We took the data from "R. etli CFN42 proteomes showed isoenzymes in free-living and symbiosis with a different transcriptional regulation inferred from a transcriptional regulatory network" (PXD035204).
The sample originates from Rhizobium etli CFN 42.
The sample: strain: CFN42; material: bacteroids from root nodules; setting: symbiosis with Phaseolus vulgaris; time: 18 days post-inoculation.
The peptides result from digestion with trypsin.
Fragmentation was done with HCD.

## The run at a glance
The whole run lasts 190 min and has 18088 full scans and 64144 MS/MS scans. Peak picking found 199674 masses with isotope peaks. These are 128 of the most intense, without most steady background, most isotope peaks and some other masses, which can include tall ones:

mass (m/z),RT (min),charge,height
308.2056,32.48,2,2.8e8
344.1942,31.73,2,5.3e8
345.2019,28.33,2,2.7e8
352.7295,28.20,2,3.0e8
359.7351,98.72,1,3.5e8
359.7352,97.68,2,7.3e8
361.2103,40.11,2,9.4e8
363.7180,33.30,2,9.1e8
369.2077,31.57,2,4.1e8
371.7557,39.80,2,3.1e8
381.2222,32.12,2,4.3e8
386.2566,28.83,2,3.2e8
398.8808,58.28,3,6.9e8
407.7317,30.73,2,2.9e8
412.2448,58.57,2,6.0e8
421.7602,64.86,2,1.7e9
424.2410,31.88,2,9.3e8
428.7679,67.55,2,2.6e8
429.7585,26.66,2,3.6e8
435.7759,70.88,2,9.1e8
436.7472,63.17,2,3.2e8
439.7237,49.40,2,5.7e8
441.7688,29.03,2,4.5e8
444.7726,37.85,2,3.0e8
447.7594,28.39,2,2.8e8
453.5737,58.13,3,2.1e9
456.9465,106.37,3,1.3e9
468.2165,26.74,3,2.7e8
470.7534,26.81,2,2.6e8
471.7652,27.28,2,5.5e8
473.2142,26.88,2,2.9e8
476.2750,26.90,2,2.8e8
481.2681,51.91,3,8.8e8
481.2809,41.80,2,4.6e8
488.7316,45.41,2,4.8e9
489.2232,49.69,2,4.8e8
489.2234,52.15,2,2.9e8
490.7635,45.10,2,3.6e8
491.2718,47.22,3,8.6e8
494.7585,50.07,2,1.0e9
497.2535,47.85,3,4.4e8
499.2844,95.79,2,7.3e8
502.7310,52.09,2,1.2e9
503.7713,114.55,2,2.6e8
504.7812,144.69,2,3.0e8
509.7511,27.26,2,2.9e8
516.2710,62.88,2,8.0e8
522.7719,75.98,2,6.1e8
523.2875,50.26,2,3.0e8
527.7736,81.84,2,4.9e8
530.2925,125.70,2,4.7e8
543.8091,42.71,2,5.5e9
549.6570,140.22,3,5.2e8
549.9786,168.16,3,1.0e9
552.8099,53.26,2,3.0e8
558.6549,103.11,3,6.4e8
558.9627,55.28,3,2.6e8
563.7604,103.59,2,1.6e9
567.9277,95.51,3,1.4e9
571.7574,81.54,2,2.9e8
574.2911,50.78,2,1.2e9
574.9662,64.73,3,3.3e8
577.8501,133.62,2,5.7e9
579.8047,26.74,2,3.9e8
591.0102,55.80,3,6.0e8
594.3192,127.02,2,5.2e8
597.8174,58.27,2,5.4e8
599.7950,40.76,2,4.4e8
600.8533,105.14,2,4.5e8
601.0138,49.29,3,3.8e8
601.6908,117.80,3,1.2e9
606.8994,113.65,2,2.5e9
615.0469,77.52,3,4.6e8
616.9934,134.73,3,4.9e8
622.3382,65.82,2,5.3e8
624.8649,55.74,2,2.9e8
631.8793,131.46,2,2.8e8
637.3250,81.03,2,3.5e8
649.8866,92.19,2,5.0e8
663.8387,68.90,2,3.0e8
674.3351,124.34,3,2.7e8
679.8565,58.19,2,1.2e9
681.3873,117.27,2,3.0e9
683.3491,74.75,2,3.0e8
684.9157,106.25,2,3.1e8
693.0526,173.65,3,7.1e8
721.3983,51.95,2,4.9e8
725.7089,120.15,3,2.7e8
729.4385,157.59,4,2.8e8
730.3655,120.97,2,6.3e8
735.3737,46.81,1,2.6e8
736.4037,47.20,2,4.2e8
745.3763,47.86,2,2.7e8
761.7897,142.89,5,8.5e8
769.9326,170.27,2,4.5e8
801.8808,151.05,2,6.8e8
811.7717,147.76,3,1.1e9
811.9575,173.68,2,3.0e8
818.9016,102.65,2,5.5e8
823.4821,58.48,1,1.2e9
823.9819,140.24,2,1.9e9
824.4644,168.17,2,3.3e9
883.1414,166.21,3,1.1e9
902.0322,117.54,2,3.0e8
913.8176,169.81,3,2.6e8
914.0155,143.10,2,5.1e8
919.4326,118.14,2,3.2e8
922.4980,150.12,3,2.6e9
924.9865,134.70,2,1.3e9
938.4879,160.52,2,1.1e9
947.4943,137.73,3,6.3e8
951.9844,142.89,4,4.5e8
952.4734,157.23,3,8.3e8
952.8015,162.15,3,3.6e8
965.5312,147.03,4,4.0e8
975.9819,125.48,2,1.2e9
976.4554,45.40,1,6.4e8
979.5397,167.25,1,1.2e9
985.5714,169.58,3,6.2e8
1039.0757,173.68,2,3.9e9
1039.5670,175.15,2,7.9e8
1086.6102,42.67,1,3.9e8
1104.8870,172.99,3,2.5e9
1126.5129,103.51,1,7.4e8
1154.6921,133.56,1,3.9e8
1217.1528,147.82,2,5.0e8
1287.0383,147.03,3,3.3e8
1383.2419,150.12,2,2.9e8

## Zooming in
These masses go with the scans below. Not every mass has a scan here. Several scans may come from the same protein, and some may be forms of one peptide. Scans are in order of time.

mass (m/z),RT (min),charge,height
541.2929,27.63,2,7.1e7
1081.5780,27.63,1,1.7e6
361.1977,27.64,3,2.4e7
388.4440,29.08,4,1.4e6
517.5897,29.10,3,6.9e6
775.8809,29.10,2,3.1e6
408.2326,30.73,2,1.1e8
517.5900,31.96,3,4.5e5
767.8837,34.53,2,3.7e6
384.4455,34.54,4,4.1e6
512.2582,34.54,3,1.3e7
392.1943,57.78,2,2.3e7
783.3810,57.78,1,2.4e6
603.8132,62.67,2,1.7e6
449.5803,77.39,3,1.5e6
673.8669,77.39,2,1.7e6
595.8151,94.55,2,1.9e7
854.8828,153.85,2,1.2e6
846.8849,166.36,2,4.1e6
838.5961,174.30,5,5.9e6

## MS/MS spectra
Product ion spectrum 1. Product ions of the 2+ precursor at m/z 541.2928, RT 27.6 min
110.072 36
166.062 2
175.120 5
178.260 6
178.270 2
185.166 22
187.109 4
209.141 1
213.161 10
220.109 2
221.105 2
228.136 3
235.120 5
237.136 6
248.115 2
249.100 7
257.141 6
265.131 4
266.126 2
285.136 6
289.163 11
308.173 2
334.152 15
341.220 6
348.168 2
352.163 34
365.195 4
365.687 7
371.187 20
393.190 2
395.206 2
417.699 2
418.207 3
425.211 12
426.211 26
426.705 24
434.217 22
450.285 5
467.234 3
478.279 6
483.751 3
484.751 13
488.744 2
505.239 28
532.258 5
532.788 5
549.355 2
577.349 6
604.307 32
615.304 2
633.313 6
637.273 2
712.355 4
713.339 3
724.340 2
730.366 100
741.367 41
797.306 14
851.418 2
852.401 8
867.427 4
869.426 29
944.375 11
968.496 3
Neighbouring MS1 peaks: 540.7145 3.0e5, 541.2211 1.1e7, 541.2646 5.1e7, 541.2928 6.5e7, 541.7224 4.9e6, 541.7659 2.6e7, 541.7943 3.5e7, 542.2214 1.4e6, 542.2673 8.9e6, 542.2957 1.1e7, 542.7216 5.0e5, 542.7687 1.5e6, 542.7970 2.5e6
Suggested sequence: IVQHVSENR
Chance of being right: 99%
Could also be: none in contention
Source protein: Galactosyltransferase protein (pssJ, Q2K5A4)
Peaks accounted for:
| m/z | ion |
|---|---|
| 741.367 | y6 |
| 110.072 | imm(H) |
| 604.307 | y5 |
| 869.426 | y7 |
| 505.239 | y4 |
| 426.211 | y7-H2O^2+ |
| 426.705 | y7-NH3^2+ |
| 185.166 | a2 |
| 371.187 | y6^2+ |
| 484.751 | y8^2+ |
| 289.163 | y2 |
| 213.161 | b2 |
| 852.401 | y7-NH3 |
| 237.136 | HV internal |
| 341.220 | b3 |
| 577.349 | b5 |
| 478.279 | b4 |
| 450.285 | a4 |
| 175.120 | y1 |
| 187.109 | VS internal |
| 365.195 | VQH internal |
| 228.136 | VQ internal |
| 418.207 | y3 |
| 968.496 | y8 |
| 266.126 | QH internal |
| 851.418 | y7-H2O |
| 724.340 | y6-NH3 |
| 549.355 | a5 |
| 209.141 | HV-CO internal |
Likely interfering peptide: DVHPTHYGR, charge 2, m/z 541.26; its peaks: b3 352.163, y3 395.206, y5 633.313, y6 730.366, y7 867.427

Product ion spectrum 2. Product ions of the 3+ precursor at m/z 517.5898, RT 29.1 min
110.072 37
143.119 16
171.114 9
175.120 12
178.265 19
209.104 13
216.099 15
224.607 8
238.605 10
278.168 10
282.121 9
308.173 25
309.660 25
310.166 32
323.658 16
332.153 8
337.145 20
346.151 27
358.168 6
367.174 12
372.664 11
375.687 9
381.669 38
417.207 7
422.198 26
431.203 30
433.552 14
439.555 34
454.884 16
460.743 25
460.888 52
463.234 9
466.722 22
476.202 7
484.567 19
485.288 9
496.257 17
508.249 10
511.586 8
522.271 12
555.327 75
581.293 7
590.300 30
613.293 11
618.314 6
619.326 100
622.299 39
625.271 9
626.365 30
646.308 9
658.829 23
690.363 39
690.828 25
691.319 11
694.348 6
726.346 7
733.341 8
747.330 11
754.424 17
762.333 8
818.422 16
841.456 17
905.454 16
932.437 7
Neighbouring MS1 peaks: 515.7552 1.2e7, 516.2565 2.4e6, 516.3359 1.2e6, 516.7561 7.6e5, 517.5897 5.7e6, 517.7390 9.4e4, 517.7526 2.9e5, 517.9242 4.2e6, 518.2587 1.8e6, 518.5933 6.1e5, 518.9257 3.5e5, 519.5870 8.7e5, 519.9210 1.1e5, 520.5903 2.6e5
Suggested sequence: VAHGGSHSQAPSLM(ox)R
Chance of being right: 99%
Could also be: none in contention
Source protein: Galactosyltransferase protein (pssJ, Q2K5A4)
Peaks accounted for:
| m/z | ion |
|---|---|
| 619.326 | y5 |
| 555.327 | y5-CH4SO |
| 460.888 | y13^3+ |
| 622.299 | y12^2+ |
| 690.363 | y6 |
| 110.072 | imm(H) |
| 310.166 | y5^2+ |
| 590.300 | y12-CH4SO^2+ |
| 431.203 | b9^2+ |
| 626.365 | y6-CH4SO |
| 422.198 | b9-H2O^2+ |
| 690.828 | y13^2+ |
| 308.173 | b3 |
| 658.829 | y13-CH4SO^2+ |
| 466.722 | b10^2+ |
| 484.567 | y14^3+ |
| 754.424 | y7-CH4SO |
| 841.456 | y8-CH4SO |
| 496.257 | prec-CH4SO^3+ |
| 818.422 | y7 |
| 143.119 | a2 |
| 323.658 | b7^2+ |
| 905.454 | y8 |
| 216.099 | SQ internal |
| 209.104 | AH internal |
| 175.120 | y1 |
| 367.174 | b8^2+ |
| 522.271 | y4 |
| 613.293 | y12-H2O^2+ |
| 278.168 | y5-CH4SO^2+ |
| 282.121 | GSH internal |
| 646.308 | b7 |
| 171.114 | b2 |
| 511.586 | prec-H2O^3+ |
| 733.341 | b8 |
| 932.437 | b10 |
| 726.346 | y14^2+ |
| 618.314 | a7 |
| 694.348 | y14-CH4SO^2+ |
| 358.168 | b8-H2O^2+ |

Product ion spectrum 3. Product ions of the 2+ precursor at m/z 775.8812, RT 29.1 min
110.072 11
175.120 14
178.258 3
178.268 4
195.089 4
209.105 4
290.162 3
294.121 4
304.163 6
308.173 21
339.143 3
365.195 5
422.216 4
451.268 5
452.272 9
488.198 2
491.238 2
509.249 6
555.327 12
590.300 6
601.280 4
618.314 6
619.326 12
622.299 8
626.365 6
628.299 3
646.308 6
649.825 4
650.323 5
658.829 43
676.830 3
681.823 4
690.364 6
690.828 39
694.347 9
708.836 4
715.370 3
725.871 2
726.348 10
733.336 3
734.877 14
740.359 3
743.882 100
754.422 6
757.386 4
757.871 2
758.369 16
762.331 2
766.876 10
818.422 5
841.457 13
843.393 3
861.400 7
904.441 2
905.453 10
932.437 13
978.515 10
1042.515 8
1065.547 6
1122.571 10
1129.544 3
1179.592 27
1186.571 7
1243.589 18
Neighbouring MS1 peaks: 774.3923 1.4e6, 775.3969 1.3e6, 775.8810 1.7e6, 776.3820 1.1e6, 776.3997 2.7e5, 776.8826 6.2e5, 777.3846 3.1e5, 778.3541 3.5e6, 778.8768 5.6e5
Same neutral mass as scan 2, in a different charge state and at about the same time. Shared peaks include scan 2's y1, y5, y6, y7, y8, y12^2+, y13^2+ and y14^2+.
Suggested sequence: VAHGGSHSQAPSLM(ox)R
Chance of being right: 99%
Could also be: none in contention
Source protein: Galactosyltransferase protein (pssJ, Q2K5A4)
Peaks accounted for:
| m/z | ion |
|---|---|
| 743.882 | prec-CH4SO^2+ |
| 658.829 | y13-CH4SO^2+ |
| 690.828 | y13^2+ |
| 1179.592 | y12-CH4SO |
| 308.173 | b3 |
| 1243.589 | y12 |
| 175.120 | y1 |
| 932.437 | b10 |
| 841.457 | y8-CH4SO |
| 619.326 | y5 |
| 555.327 | y5-CH4SO |
| 110.072 | imm(H) |
| 766.876 | prec-H2O^2+ |
| 1122.571 | y11-CH4SO |
| 978.515 | y9-CH4SO |
| 905.453 | y8 |
| 726.348 | y14^2+ |
| 694.347 | y14-CH4SO^2+ |
| 622.299 | y12^2+ |
| 1042.515 | y9 |
| 1186.571 | y11 |
| 861.400 | b9 |
| 590.300 | y12-CH4SO^2+ |
| 690.364 | y6 |
| 646.308 | b7 |
| 509.249 | b6 |
| 626.365 | y6-CH4SO |
| 754.422 | y7-CH4SO |
| 618.314 | a7 |
| 1065.547 | y10-CH4SO |
| 365.195 | b4 |
| 818.422 | y7 |
| 681.823 | y13-H2O^2+ |
| 422.216 | b5 |
| 290.162 | b3-H2O |
| 1129.544 | y10 |
| 843.393 | b9-H2O |
| 628.299 | b7-H2O |
| 733.336 | b8 |
| 339.143 | HGGS internal |
| 491.238 | b6-H2O |
| 904.441 | a10 |

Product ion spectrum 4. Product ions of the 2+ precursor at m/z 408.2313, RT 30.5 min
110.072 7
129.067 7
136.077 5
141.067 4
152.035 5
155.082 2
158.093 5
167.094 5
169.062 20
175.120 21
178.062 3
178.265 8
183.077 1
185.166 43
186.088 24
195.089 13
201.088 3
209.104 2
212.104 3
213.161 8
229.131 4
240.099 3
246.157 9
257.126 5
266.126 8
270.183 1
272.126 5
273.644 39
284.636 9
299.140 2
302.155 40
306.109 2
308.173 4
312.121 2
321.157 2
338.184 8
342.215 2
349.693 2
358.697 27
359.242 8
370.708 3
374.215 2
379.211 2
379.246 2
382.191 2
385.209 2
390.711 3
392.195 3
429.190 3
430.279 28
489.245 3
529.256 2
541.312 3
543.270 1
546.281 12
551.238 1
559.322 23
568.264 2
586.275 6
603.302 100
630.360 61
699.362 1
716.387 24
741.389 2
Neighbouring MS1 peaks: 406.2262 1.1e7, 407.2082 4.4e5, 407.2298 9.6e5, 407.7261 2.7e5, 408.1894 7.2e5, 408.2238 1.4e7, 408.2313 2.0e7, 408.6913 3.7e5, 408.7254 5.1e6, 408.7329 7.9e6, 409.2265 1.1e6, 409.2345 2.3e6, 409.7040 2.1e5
Suggested sequence: VLGHAYR
Chance of being right: 60%
Could also be: none in contention
Source protein: Galactosyltransferase protein (pssJ, Q2K5A4), if the peptide is right
Peaks accounted for:
| m/z | ion |
|---|---|
| 603.302 | y5 |
| 185.166 | a2 |
| 302.155 | y5^2+ |
| 273.644 | y4^2+ |
| 358.697 | y6^2+ |
| 716.387 | y6 |
| 175.120 | y1 |
| 195.089 | GH internal |
| 546.281 | y4 |
| 338.184 | y2 |
| 266.126 | GHA internal |
| 213.161 | b2 |
| 110.072 | imm(H) |
| 586.275 | y5-NH3 |
| 167.094 | GH-CO internal |
| 136.077 | imm(Y) |
| 158.093 | y1-NH3 |
| 308.173 | LGH internal |
| 392.195 | y3-NH3 |
| 429.190 | GHAY internal |
| 209.104 | HA internal |
| 379.211 | LGHA internal |
| 529.256 | y4-NH3 |
| 321.157 | y2-NH3 |
| 699.362 | y6-NH3 |
| 270.183 | b3 |

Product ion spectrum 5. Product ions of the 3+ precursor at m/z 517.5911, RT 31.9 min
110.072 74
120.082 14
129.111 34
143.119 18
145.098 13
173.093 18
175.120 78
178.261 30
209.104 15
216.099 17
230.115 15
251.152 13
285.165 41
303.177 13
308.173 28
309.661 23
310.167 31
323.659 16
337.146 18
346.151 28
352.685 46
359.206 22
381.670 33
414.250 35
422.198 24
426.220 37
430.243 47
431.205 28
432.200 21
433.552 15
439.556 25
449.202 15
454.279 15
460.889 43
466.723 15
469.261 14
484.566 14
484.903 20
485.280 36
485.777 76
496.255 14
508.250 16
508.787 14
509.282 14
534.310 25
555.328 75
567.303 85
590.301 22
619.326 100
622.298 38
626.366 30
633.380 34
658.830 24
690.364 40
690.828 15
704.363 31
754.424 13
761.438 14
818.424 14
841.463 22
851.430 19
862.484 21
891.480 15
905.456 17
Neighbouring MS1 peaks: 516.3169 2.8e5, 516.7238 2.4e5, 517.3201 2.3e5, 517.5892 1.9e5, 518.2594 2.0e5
The same neutral mass as scan 3, at another charge, but 3 min later. Recurring here: scan 3's b3, y1, y5, y6, y7, y8, y12^2+ and y13^2+.
Suggested sequence: VAHGGSHSQAPSLM(ox)R
Chance of being right: 99%
Could also be: none in contention
Source protein: Galactosyltransferase protein (pssJ, Q2K5A4)
Peaks accounted for:
| m/z | ion |
|---|---|
| 619.326 | y5 |
| 175.120 | y1 |
| 555.328 | y5-CH4SO |
| 110.072 | imm(H) |
| 460.889 | y13^3+ |
| 690.364 | y6 |
| 622.298 | y12^2+ |
| 310.167 | y5^2+ |
| 626.366 | y6-CH4SO |
| 431.205 | b9^2+ |
| 308.173 | b3 |
| 422.198 | b9-H2O^2+ |
| 658.830 | y13-CH4SO^2+ |
| 841.463 | y8-CH4SO |
| 590.301 | y12-CH4SO^2+ |
| 484.903 | y14^3+ isotope |
| 143.119 | a2 |
| 905.456 | y8 |
| 323.659 | b7^2+ |
| 690.828 | y13^2+ |
| 466.723 | b10^2+ |
| 484.566 | y14^3+ |
| 496.255 | prec-CH4SO^3+ |
| 818.424 | y7 |
| 754.424 | y7-CH4SO |

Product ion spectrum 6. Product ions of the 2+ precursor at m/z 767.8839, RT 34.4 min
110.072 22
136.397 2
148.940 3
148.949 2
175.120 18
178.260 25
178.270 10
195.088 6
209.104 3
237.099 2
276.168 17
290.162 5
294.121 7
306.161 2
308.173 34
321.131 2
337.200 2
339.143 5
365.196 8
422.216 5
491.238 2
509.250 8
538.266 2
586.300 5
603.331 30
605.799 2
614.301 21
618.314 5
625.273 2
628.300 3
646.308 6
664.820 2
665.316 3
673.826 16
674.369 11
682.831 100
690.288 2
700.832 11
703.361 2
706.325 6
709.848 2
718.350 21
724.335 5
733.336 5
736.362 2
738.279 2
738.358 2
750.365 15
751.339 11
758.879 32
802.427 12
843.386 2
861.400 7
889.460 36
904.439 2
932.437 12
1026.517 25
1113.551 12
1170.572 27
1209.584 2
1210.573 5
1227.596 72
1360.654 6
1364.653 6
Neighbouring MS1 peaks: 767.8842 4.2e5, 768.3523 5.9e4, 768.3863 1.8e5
Relative to scan 2, this peptide measures about 15.99 Da lighter. Recurring here: scan 2's b3, b7, b8, b10 and y1. Moved by the same mass, divided by the ion's charge: scan 2's y5 to 603.331, y6 to 674.369, y7 to 802.427, y8 to 889.460, y12^2+ to 614.301.
Suggested sequence: VAHGGSHSQAPSLMR
Chance of being right: 99%
Could also be: none in contention
Source protein: Galactosyltransferase protein (pssJ, Q2K5A4)
Peaks accounted for:
| m/z | ion |
|---|---|
| 682.831 | y13^2+ |
| 1227.596 | y12 |
| 889.460 | y8 |
| 308.173 | b3 |
| 758.879 | prec-H2O^2+ |
| 603.331 | y5 |
| 1170.572 | y11 |
| 1026.517 | y9 |
| 110.072 | imm(H) |
| 718.350 | y14^2+ |
| 614.301 | y12^2+ |
| 175.120 | y1 |
| 673.826 | y13-H2O^2+ |
| 802.427 | y7 |
| 932.437 | b10 |
| 1113.551 | y10 |
| 674.369 | y6 |
| 365.196 | b4 |
| 509.250 | b6 |
| 861.400 | b9 |
| 195.088 | HG internal |
| 1360.654 | b14 |
| 646.308 | b7 |
| 1364.653 | y13 |
| 733.336 | b8 |
| 586.300 | y5-NH3 |
| 422.216 | b5 |
| 1210.573 | y12-NH3 |
| 618.314 | a7 |
| 290.162 | b3-H2O |
| 339.143 | HGGS internal |
| 209.104 | AH internal |
| 628.300 | b7-H2O |
| 306.161 | y2 |
| 491.238 | b6-H2O |
| 843.386 | b9-H2O |
| 337.200 | a4 |
| 1209.584 | y12-H2O |
| 904.439 | a10 |

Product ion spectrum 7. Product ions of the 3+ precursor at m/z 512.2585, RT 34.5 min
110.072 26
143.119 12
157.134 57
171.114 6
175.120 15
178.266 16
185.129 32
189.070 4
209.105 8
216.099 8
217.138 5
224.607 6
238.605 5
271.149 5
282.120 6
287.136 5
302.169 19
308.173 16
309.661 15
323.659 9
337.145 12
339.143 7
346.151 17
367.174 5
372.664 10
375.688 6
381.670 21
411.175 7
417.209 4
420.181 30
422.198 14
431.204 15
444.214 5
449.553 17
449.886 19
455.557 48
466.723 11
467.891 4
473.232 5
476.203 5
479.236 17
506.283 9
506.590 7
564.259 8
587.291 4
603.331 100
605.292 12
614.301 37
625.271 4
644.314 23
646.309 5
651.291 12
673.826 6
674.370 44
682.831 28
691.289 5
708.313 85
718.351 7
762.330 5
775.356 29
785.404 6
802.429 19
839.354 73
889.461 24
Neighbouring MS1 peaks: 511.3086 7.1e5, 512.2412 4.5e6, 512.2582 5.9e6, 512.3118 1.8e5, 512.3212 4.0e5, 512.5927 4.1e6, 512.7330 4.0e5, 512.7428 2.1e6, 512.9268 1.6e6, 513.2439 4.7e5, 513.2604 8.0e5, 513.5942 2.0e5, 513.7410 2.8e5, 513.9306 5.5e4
The same neutral mass as scan 6, at another charge and at about the same time. Recurring here: scan 6's y1, y5, y6, y7, y8, y12^2+, y13^2+ and y14^2+.
Suggested sequence: VAHGGSHSQAPSLMR
Chance of being right: 99%
Could also be: none in contention
Source protein: Galactosyltransferase protein (pssJ, Q2K5A4)
Peaks accounted for:
| m/z | ion |
|---|---|
| 603.331 | y5 |
| 455.557 | y13^3+ |
| 674.370 | y6 |
| 614.301 | y12^2+ |
| 682.831 | y13^2+ |
| 110.072 | imm(H) |
| 889.461 | y8 |
| 302.169 | y5^2+ |
| 802.429 | y7 |
| 479.236 | y14^3+ |
| 308.173 | b3 |
| 175.120 | y1 |
| 431.204 | b9^2+ |
| 422.198 | b9-H2O^2+ |
| 143.119 | a2 |
| 605.292 | y12-H2O^2+ |
| 466.723 | b10^2+ |
| 506.283 | y4 |
| 323.659 | b7^2+ |
| 209.105 | AH internal |
| 216.099 | SQ internal |
| 718.351 | y14^2+ |
| 339.143 | HGGS internal |
| 282.120 | GSH internal |
| 673.826 | y13-H2O^2+ |
| 171.114 | b2 |
| 785.404 | y7-NH3 |
| 367.174 | b8^2+ |
| 646.309 | b7 |
| 287.136 | SQA internal |

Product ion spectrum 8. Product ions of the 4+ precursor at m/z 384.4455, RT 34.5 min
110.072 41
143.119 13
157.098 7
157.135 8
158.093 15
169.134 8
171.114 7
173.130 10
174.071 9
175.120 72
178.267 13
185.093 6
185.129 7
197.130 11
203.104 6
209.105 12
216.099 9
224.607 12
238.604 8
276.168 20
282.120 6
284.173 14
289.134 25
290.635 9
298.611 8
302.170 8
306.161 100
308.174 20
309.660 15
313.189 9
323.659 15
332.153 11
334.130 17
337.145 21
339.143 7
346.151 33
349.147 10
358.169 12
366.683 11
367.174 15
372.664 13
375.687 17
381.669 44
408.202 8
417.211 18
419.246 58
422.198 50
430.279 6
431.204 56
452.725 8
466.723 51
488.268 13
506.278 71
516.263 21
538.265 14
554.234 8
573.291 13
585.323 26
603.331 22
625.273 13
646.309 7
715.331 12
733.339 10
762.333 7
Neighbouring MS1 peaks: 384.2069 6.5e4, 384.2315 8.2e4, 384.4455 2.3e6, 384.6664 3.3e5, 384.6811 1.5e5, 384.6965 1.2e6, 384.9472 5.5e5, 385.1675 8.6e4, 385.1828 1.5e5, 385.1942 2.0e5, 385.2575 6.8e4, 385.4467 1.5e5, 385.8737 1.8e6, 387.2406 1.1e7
Same neutral mass as scan 6, at another charge and at about the same time. Shared peaks include scan 6's b3, b7, b8, y1, y2 and y5.
Suggested sequence: VAHGGSHSQAPSLMR
Chance of being right: 99%
Could also be: none in contention
Source protein: Galactosyltransferase protein (pssJ, Q2K5A4)
Peaks accounted for:
| m/z | ion |
|---|---|
| 306.161 | y2 |
| 175.120 | y1 |
| 506.278 | y4 |
| 419.246 | y3 |
| 431.204 | b9^2+ |
| 466.723 | b10^2+ |
| 422.198 | b9-H2O^2+ |
| 110.072 | imm(H) |
| 585.323 | y5-H2O |
| 289.134 | y2-NH3 |
| 603.331 | y5 |
| 308.174 | b3 |
| 323.659 | b7^2+ |
| 367.174 | b8^2+ |
| 158.093 | y1-NH3 |
| 488.268 | y4-H2O |
| 143.119 | a2 |
| 715.331 | b8-H2O |
| 209.105 | AH internal |
| 358.169 | b8-H2O^2+ |
| 733.339 | b8 |
| 216.099 | SQ internal |
| 302.170 | y5^2+ |
| 646.309 | b7 |
| 339.143 | HGGS internal |
| 157.098 | PS-CO internal |
| 171.114 | b2 |
| 185.093 | PS internal |
| 282.120 | GSH internal |

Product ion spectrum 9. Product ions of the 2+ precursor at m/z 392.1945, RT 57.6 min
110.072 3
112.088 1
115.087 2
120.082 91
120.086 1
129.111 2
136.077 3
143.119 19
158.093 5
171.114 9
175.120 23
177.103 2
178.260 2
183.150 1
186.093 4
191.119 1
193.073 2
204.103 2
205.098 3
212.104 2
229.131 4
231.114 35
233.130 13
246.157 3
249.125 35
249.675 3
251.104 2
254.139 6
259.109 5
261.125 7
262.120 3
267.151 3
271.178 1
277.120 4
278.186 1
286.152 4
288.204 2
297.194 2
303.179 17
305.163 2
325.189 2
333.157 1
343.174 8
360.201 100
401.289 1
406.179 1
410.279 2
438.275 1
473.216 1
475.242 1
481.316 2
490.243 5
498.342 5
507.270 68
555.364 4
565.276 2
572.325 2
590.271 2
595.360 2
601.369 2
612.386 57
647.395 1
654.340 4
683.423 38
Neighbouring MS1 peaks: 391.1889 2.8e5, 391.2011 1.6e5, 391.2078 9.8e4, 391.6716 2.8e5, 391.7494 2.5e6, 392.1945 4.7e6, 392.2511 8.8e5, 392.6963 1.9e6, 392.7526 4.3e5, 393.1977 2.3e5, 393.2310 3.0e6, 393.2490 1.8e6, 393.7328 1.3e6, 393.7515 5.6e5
Suggested sequence: EFFGGAR
Chance of being right: 99%
Could also be: none in contention
Source protein: Galactosyltransferase protein (pssJ, Q2K5A4)
Peaks accounted for:
| m/z | ion |
|---|---|
| 360.201 | y4 |
| 120.082 | imm(F) |
| 507.270 | y5 |
| 249.125 | a2 |
| 175.120 | y1 |
| 303.179 | y3 |
| 343.174 | y4-NH3 |
| 254.139 | y5^2+ |
| 158.093 | y1-NH3 |
| 490.243 | y5-NH3 |
| 259.109 | b2-H2O |
| 286.152 | y3-NH3 |
| 229.131 | y2-NH3 |
| 654.340 | y6 |
| 277.120 | b2 |
| 246.157 | y2 |
| 205.098 | FG internal |
| 262.120 | FGG internal |
| 177.103 | FG-CO internal |
| 333.157 | FGGA internal |
| 406.179 | b3-H2O |
| 112.088 | imm(R-NH3) |
Likely interfering peptide: VAGGPLLR, charge 2, m/z 391.75; its peaks: b2 171.114, y2 288.204, y3 401.289, y4 498.342, y5 555.364, y6 612.386, y7 683.423

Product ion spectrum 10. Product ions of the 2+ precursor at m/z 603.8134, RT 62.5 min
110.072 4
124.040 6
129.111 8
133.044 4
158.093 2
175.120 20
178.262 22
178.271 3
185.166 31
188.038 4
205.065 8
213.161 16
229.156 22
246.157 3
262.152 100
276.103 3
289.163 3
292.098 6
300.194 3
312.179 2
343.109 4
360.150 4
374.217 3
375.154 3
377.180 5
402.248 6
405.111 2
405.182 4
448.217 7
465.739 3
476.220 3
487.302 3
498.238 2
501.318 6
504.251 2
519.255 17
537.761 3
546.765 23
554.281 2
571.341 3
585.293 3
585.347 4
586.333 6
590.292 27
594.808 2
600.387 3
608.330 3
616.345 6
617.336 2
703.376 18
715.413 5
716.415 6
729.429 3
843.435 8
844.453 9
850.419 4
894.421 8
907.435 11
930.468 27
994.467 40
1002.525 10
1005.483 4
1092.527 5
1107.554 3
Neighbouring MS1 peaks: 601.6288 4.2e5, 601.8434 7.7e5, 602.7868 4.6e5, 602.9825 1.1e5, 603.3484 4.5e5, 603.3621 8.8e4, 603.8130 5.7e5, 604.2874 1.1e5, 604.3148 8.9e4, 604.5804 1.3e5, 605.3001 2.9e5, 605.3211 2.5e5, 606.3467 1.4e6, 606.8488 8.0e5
Suggested sequence: VLSGM(ox)LAAADSR
Chance of being right: 99%
Could also be: none in contention
Source protein: Galactosyltransferase protein (pssJ, Q2K5A4)
Peaks accounted for:
| m/z | ion |
|---|---|
| 262.152 | y2 |
| 994.467 | y10 |
| 185.166 | a2 |
| 590.292 | y6 |
| 930.468 | y10-CH4SO |
| 175.120 | y1 |
| 703.376 | y7 |
| 519.255 | y5 |
| 213.161 | b2 |
| 907.435 | y9 |
| 205.065 | GM(ox) internal |
| 843.435 | y9-CH4SO |
| 448.217 | y4 |
| 292.098 | SGM(ox) internal |
| 377.180 | y3 |
| 405.182 | LSGM(ox) internal |
| 360.150 | y3-NH3 |
| 850.419 | y8 |
| 1107.554 | y11 |
| 300.194 | b3 |
| 617.336 | b6 |
| 158.093 | y1-NH3 |
| 594.808 | prec-H2O^2+ |
| 554.281 | y11^2+ |
| 504.251 | b5 |
Likely interfering peptide: EAC(cam)EDVVLNR, charge 2, m/z 602.79; its peaks: y2 289.163, y3 402.248, y4 501.318, y5 600.387, y6 715.413, y7 844.453

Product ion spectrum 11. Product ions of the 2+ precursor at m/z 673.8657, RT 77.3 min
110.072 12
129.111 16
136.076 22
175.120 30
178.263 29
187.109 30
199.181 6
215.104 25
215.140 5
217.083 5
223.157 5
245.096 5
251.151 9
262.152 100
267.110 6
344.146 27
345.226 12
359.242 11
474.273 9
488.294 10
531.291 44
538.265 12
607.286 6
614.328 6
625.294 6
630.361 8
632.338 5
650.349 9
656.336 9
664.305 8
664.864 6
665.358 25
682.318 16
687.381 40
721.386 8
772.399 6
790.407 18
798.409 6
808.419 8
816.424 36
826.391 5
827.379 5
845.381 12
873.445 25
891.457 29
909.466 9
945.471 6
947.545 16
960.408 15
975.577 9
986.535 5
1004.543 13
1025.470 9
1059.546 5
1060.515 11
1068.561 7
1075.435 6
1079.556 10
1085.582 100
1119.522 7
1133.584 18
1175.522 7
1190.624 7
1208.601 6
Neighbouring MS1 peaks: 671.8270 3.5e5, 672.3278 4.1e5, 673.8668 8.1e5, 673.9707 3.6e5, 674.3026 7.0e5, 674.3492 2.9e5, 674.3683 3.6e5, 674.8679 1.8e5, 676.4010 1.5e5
Suggested sequence: RVLSGMLAAADSR
Chance of being right: 90%
Could also be: none in contention
Source protein: Galactosyltransferase protein (pssJ, Q2K5A4)
Peaks accounted for:
| m/z | ion |
|---|---|
| 1085.582 | b11 |
| 262.152 | y2 |
| 175.120 | y1 |
| 665.358 | prec-NH3^2+ |
| 1068.561 | b11-NH3 |
| 1190.624 | y12 |
| 664.864 | prec-H2O^2+ |

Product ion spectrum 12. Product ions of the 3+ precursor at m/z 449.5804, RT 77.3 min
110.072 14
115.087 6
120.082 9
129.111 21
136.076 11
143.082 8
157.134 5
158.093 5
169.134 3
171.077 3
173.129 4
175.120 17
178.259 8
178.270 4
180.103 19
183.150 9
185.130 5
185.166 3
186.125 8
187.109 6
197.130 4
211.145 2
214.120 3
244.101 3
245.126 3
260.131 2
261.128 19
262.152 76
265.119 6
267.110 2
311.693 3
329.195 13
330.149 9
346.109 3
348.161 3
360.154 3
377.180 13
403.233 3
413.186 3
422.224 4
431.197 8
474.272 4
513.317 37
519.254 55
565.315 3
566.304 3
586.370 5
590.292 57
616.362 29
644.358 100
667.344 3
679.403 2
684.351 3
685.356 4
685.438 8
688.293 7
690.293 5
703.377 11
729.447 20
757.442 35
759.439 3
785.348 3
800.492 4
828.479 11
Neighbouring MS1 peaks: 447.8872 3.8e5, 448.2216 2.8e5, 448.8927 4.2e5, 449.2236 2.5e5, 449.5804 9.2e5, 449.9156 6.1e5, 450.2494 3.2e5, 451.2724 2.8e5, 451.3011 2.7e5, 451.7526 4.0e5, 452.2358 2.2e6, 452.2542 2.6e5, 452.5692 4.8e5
Against scan 10, the neutral mass is about 140.11 Da heavier. The peaks in common include scan 10's y1, y2, y3, y5, y6 and y7. Moved by the same mass: scan 10's b5 to 644.358 (b6 here), b6 to 757.442 (b7 here).
Suggested sequence: RVLSGMLAAADSR
Chance of being right: 99%
Could also be: none in contention
Source protein: Galactosyltransferase protein (pssJ, Q2K5A4)
Peaks accounted for:
| m/z | ion |
|---|---|
| 644.358 | b6 |
| 262.152 | y2 |
| 590.292 | y6 |
| 519.254 | y5 |
| 513.317 | b5 |
| 757.442 | b7 |
| 616.362 | a6 |
| 729.447 | a7 |
| 175.120 | y1 |
| 377.180 | y3 |
| 703.377 | y7 |
| 828.479 | b8 |
| 143.082 | AA internal |
| 115.087 | AA-CO internal |
| 185.130 | LA internal |
| 157.134 | LA-CO internal |
| 158.093 | y1-NH3 |
| 360.154 | y3-NH3 |
| 245.126 | y2-NH3 |
| 214.120 | AAA internal |
| 260.131 | y5^2+ |

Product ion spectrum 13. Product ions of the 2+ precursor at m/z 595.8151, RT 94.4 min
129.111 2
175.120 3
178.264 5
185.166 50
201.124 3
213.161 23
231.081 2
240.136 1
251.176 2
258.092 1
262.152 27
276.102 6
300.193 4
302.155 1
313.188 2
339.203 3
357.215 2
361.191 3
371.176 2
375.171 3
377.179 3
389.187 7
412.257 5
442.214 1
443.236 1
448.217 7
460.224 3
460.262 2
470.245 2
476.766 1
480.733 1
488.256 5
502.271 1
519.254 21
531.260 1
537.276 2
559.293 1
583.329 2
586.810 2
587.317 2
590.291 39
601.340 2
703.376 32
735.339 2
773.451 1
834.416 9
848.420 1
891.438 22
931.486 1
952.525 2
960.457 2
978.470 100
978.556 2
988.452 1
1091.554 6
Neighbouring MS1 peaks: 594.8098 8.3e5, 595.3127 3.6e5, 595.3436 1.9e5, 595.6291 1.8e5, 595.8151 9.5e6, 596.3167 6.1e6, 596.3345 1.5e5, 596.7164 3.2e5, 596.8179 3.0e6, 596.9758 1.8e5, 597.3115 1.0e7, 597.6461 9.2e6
Compared with scan 10, the neutral mass is about 16.00 Da lighter. Shared peaks include scan 10's b3, y1, y2, y3, y4, y5, y6 and y7. Shifted by that mass: that scan's b5 to 488.256, b6 to 601.340, y8 to 834.416, y9 to 891.438, y10 to 978.470.
Suggested sequence: VLSGMLAAADSR
Chance of being right: 99%
Could also be: none in contention
Source protein: Galactosyltransferase protein (pssJ, Q2K5A4)
Peaks accounted for:
| m/z | ion |
|---|---|
| 978.470 | y10 |
| 185.166 | a2 |
| 590.291 | y6 |
| 703.376 | y7 |
| 262.152 | y2 |
| 213.161 | b2 |
| 891.438 | y9 |
| 519.254 | y5 |
| 834.416 | y8 |
| 448.217 | y4 |
| 389.187 | LSGM internal |
| 276.102 | SGM internal |
| 1091.554 | y11 |
| 488.256 | b5 |
| 300.193 | b3 |
| 377.179 | y3 |
| 339.203 | b4-H2O |
| 175.120 | y1 |
| 201.124 | LS internal |
| 470.245 | b5-H2O |
| 460.262 | a5 |
| 357.215 | b4 |
| 586.810 | prec-H2O^2+ |
| 960.457 | y10-H2O |
| 537.276 | y11-H2O^2+ |
| 601.340 | b6 |
| 583.329 | b6-H2O |
| 302.155 | GML internal |
| 480.733 | y10-H2O^2+ |
| 258.092 | SGM-H2O internal |

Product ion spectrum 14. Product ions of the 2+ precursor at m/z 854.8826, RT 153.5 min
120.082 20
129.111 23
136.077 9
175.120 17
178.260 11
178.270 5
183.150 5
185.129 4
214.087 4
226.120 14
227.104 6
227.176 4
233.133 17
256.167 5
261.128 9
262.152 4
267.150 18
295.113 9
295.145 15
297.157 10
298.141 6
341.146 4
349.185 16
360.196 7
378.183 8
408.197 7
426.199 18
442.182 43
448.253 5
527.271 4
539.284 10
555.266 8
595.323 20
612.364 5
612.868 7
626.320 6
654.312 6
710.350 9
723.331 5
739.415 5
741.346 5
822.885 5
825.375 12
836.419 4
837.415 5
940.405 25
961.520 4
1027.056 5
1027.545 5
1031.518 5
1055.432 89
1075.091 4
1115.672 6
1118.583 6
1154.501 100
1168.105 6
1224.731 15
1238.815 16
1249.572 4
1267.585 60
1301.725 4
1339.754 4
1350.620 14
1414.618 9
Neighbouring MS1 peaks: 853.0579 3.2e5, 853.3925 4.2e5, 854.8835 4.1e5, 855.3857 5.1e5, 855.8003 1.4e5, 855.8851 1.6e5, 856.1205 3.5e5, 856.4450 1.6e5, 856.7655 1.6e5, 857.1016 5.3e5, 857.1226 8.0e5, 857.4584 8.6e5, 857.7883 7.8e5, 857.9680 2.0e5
Suggested sequence: FFM(ox)IVDDDDFVSSR
Chance of being right: 99%
Could also be: none in contention
Source protein: Galactosyltransferase protein (pssJ, Q2K5A4)
Peaks accounted for:
| m/z | ion |
|---|---|
| 1154.501 | y10 |
| 1055.432 | y9 |
| 1267.585 | y11 |
| 442.182 | b3 |
| 940.405 | y8 |
| 120.082 | imm(F) |
| 595.323 | y5 |
| 267.150 | a2 |
| 233.133 | M(ox)I-CO internal |
| 175.120 | y1 |
| 349.185 | y3 |
| 295.145 | b2 |
| 1350.620 | y12-CH4SO |
| 825.375 | y7 |
| 710.350 | y6 |
| 261.128 | M(ox)I internal |
| 295.113 | FM(ox) internal |
| 1414.618 | y12 |
| 378.183 | b3-CH4SO |
| 555.266 | b4 |
| 408.197 | FM(ox)I internal |
| 360.196 | M(ox)IV internal |
| 822.885 | prec-CH4SO^2+ |
| 448.253 | y4 |
| 527.271 | a4 |
| 1249.572 | y11-H2O |
| 262.152 | y2 |

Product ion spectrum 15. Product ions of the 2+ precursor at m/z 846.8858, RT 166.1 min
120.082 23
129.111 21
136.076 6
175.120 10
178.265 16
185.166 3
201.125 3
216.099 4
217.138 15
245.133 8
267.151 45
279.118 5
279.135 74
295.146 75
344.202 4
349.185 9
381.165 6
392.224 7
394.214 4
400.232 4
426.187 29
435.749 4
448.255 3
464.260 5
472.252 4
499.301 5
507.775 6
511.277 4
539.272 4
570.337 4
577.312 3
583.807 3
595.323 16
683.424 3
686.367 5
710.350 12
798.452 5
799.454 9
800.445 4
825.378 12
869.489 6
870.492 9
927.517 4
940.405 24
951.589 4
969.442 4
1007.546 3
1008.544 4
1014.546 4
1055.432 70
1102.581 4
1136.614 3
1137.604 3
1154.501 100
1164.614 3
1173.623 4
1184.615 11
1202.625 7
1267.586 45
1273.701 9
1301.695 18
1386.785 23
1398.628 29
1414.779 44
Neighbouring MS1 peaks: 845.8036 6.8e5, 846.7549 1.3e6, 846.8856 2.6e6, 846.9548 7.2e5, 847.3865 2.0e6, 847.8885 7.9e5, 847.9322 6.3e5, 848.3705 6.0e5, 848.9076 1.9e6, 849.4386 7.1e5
Against scan 14, the neutral mass is about 15.99 Da lighter. The peaks in common include scan 14's y4, y5, y6, y7, y8, y9, y10 and y11. Shifted by that mass: that scan's b3 to 426.187, b4 to 539.272, y12 to 1398.628.
Suggested sequence: FFMIVDDDDFVSSR
Chance of being right: 99%
Could also be: none in contention
Source protein: Galactosyltransferase protein (pssJ, Q2K5A4)
Peaks accounted for:
| m/z | ion |
|---|---|
| 1154.501 | y10 |
| 295.146 | b2 |
| 1055.432 | y9 |
| 267.151 | a2 |
| 1267.586 | y11 |
| 426.187 | b3 |
| 1398.628 | y12 |
| 940.405 | y8 |
| 120.082 | imm(F) |
| 595.323 | y5 |
| 217.138 | MI-CO internal |
| 825.378 | y7 |
| 710.350 | y6 |
| 175.120 | y1 |
| 349.185 | y3 |
| 245.133 | MI internal |
| 279.118 | FM internal |
| 539.272 | b4 |
| 511.277 | a4 |
| 344.202 | MIV internal |
| 448.255 | y4 |
| 577.312 | y5-H2O |

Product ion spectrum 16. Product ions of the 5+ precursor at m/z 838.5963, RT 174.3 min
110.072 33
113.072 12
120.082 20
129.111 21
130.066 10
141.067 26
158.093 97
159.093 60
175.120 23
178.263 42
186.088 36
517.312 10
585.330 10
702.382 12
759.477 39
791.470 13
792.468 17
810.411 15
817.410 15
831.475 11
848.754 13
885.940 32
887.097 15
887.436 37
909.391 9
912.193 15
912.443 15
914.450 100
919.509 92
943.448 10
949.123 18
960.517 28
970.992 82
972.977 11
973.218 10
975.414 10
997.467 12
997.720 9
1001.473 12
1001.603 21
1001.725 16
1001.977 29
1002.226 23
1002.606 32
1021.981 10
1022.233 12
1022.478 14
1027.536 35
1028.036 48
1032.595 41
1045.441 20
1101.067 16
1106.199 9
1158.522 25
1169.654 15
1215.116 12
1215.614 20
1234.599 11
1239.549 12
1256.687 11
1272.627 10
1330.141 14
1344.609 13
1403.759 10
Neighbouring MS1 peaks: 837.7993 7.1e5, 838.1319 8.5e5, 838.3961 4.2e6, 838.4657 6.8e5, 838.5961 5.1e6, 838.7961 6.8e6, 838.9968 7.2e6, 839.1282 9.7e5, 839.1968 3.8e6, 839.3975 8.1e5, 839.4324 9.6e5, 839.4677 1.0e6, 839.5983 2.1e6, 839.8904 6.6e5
Suggested sequence: NAN(deam)GWTIDHGYIWDDGGNFLLGHDDFSHLC(cam)GTSLIIR via the M+1 peak
Chance of being right: 85%
Could also be: none in contention
Source protein: Galactosyltransferase protein (pssJ, Q2K5A4)
Peaks accounted for:
| m/z | ion |
|---|---|
| 914.450 | y16^2+ |
| 158.093 | a2 |
| 919.509 | y8 |
| 970.992 | y17^2+ |
| 159.093 | imm(W) |
| 1028.036 | y18^2+ isotope |
| 1032.595 | y9 |
| 759.477 | y7 |
| 887.436 | y24^3+ isotope |
| 186.088 | b2 |
| 1027.536 | y18^2+ |
| 110.072 | imm(H) |
| 885.940 | y15^2+ |
| 175.120 | y1 |
| 120.082 | imm(F) |
| 1215.614 | y22^2+ isotope |
| 949.123 | y25^3+ |
| 1101.067 | y19^2+ |
| 817.410 | y14^2+ |
| 810.411 | y22^3+ |
| 887.097 | y24^3+ |
| 1169.654 | y10 |
| 1330.141 | y24^2+ |
| 848.754 | y23^3+ |
| 1215.116 | y22^2+ |
| 702.382 | y12^2+ |
| 1256.687 | y11 |
| 585.330 | y10^2+ |
| 1403.759 | y12 |
| 1272.627 | y23^2+ |

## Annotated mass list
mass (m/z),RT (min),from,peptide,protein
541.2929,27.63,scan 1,IVQHVSENR,pssJ
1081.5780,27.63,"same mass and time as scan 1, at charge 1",IVQHVSENR,pssJ
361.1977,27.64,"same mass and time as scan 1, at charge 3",IVQHVSENR,pssJ
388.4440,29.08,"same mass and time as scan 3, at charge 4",VAHGGSHSQAPSLM(ox)R,pssJ
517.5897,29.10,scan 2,VAHGGSHSQAPSLM(ox)R,pssJ
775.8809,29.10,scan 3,VAHGGSHSQAPSLM(ox)R,pssJ
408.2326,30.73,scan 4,VLGHAYR (uncertain),"pssJ, if the peptide is right"
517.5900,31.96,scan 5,VAHGGSHSQAPSLM(ox)R,pssJ
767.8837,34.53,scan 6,VAHGGSHSQAPSLMR,pssJ
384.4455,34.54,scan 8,VAHGGSHSQAPSLMR,pssJ
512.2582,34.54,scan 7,VAHGGSHSQAPSLMR,pssJ
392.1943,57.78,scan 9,EFFGGAR,pssJ
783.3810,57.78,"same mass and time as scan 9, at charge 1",EFFGGAR,pssJ
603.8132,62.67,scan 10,VLSGM(ox)LAAADSR,pssJ
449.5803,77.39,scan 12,RVLSGMLAAADSR,pssJ
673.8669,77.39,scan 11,RVLSGMLAAADSR,pssJ
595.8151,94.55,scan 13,VLSGMLAAADSR,pssJ
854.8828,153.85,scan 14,FFM(ox)IVDDDDFVSSR,pssJ
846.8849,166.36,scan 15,FFMIVDDDDFVSSR,pssJ
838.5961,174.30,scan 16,NAN(deam)GWTIDHGYIWDDGGNFLLGHDDFSHLC(cam)GTSLIIR via the M+1 peak,pssJ

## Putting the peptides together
- Scans 1, 2, 3, 5, 6, 7, 8, 9, 10, 11, 12, 13, 14, 15 and 16: 7 peptides of Galactosyltransferase protein (pssJ, Q2K5A4). These scans cover residues 94-166, 217-231 and 263-269 of its 273 residues. Scan 4 may belong here too.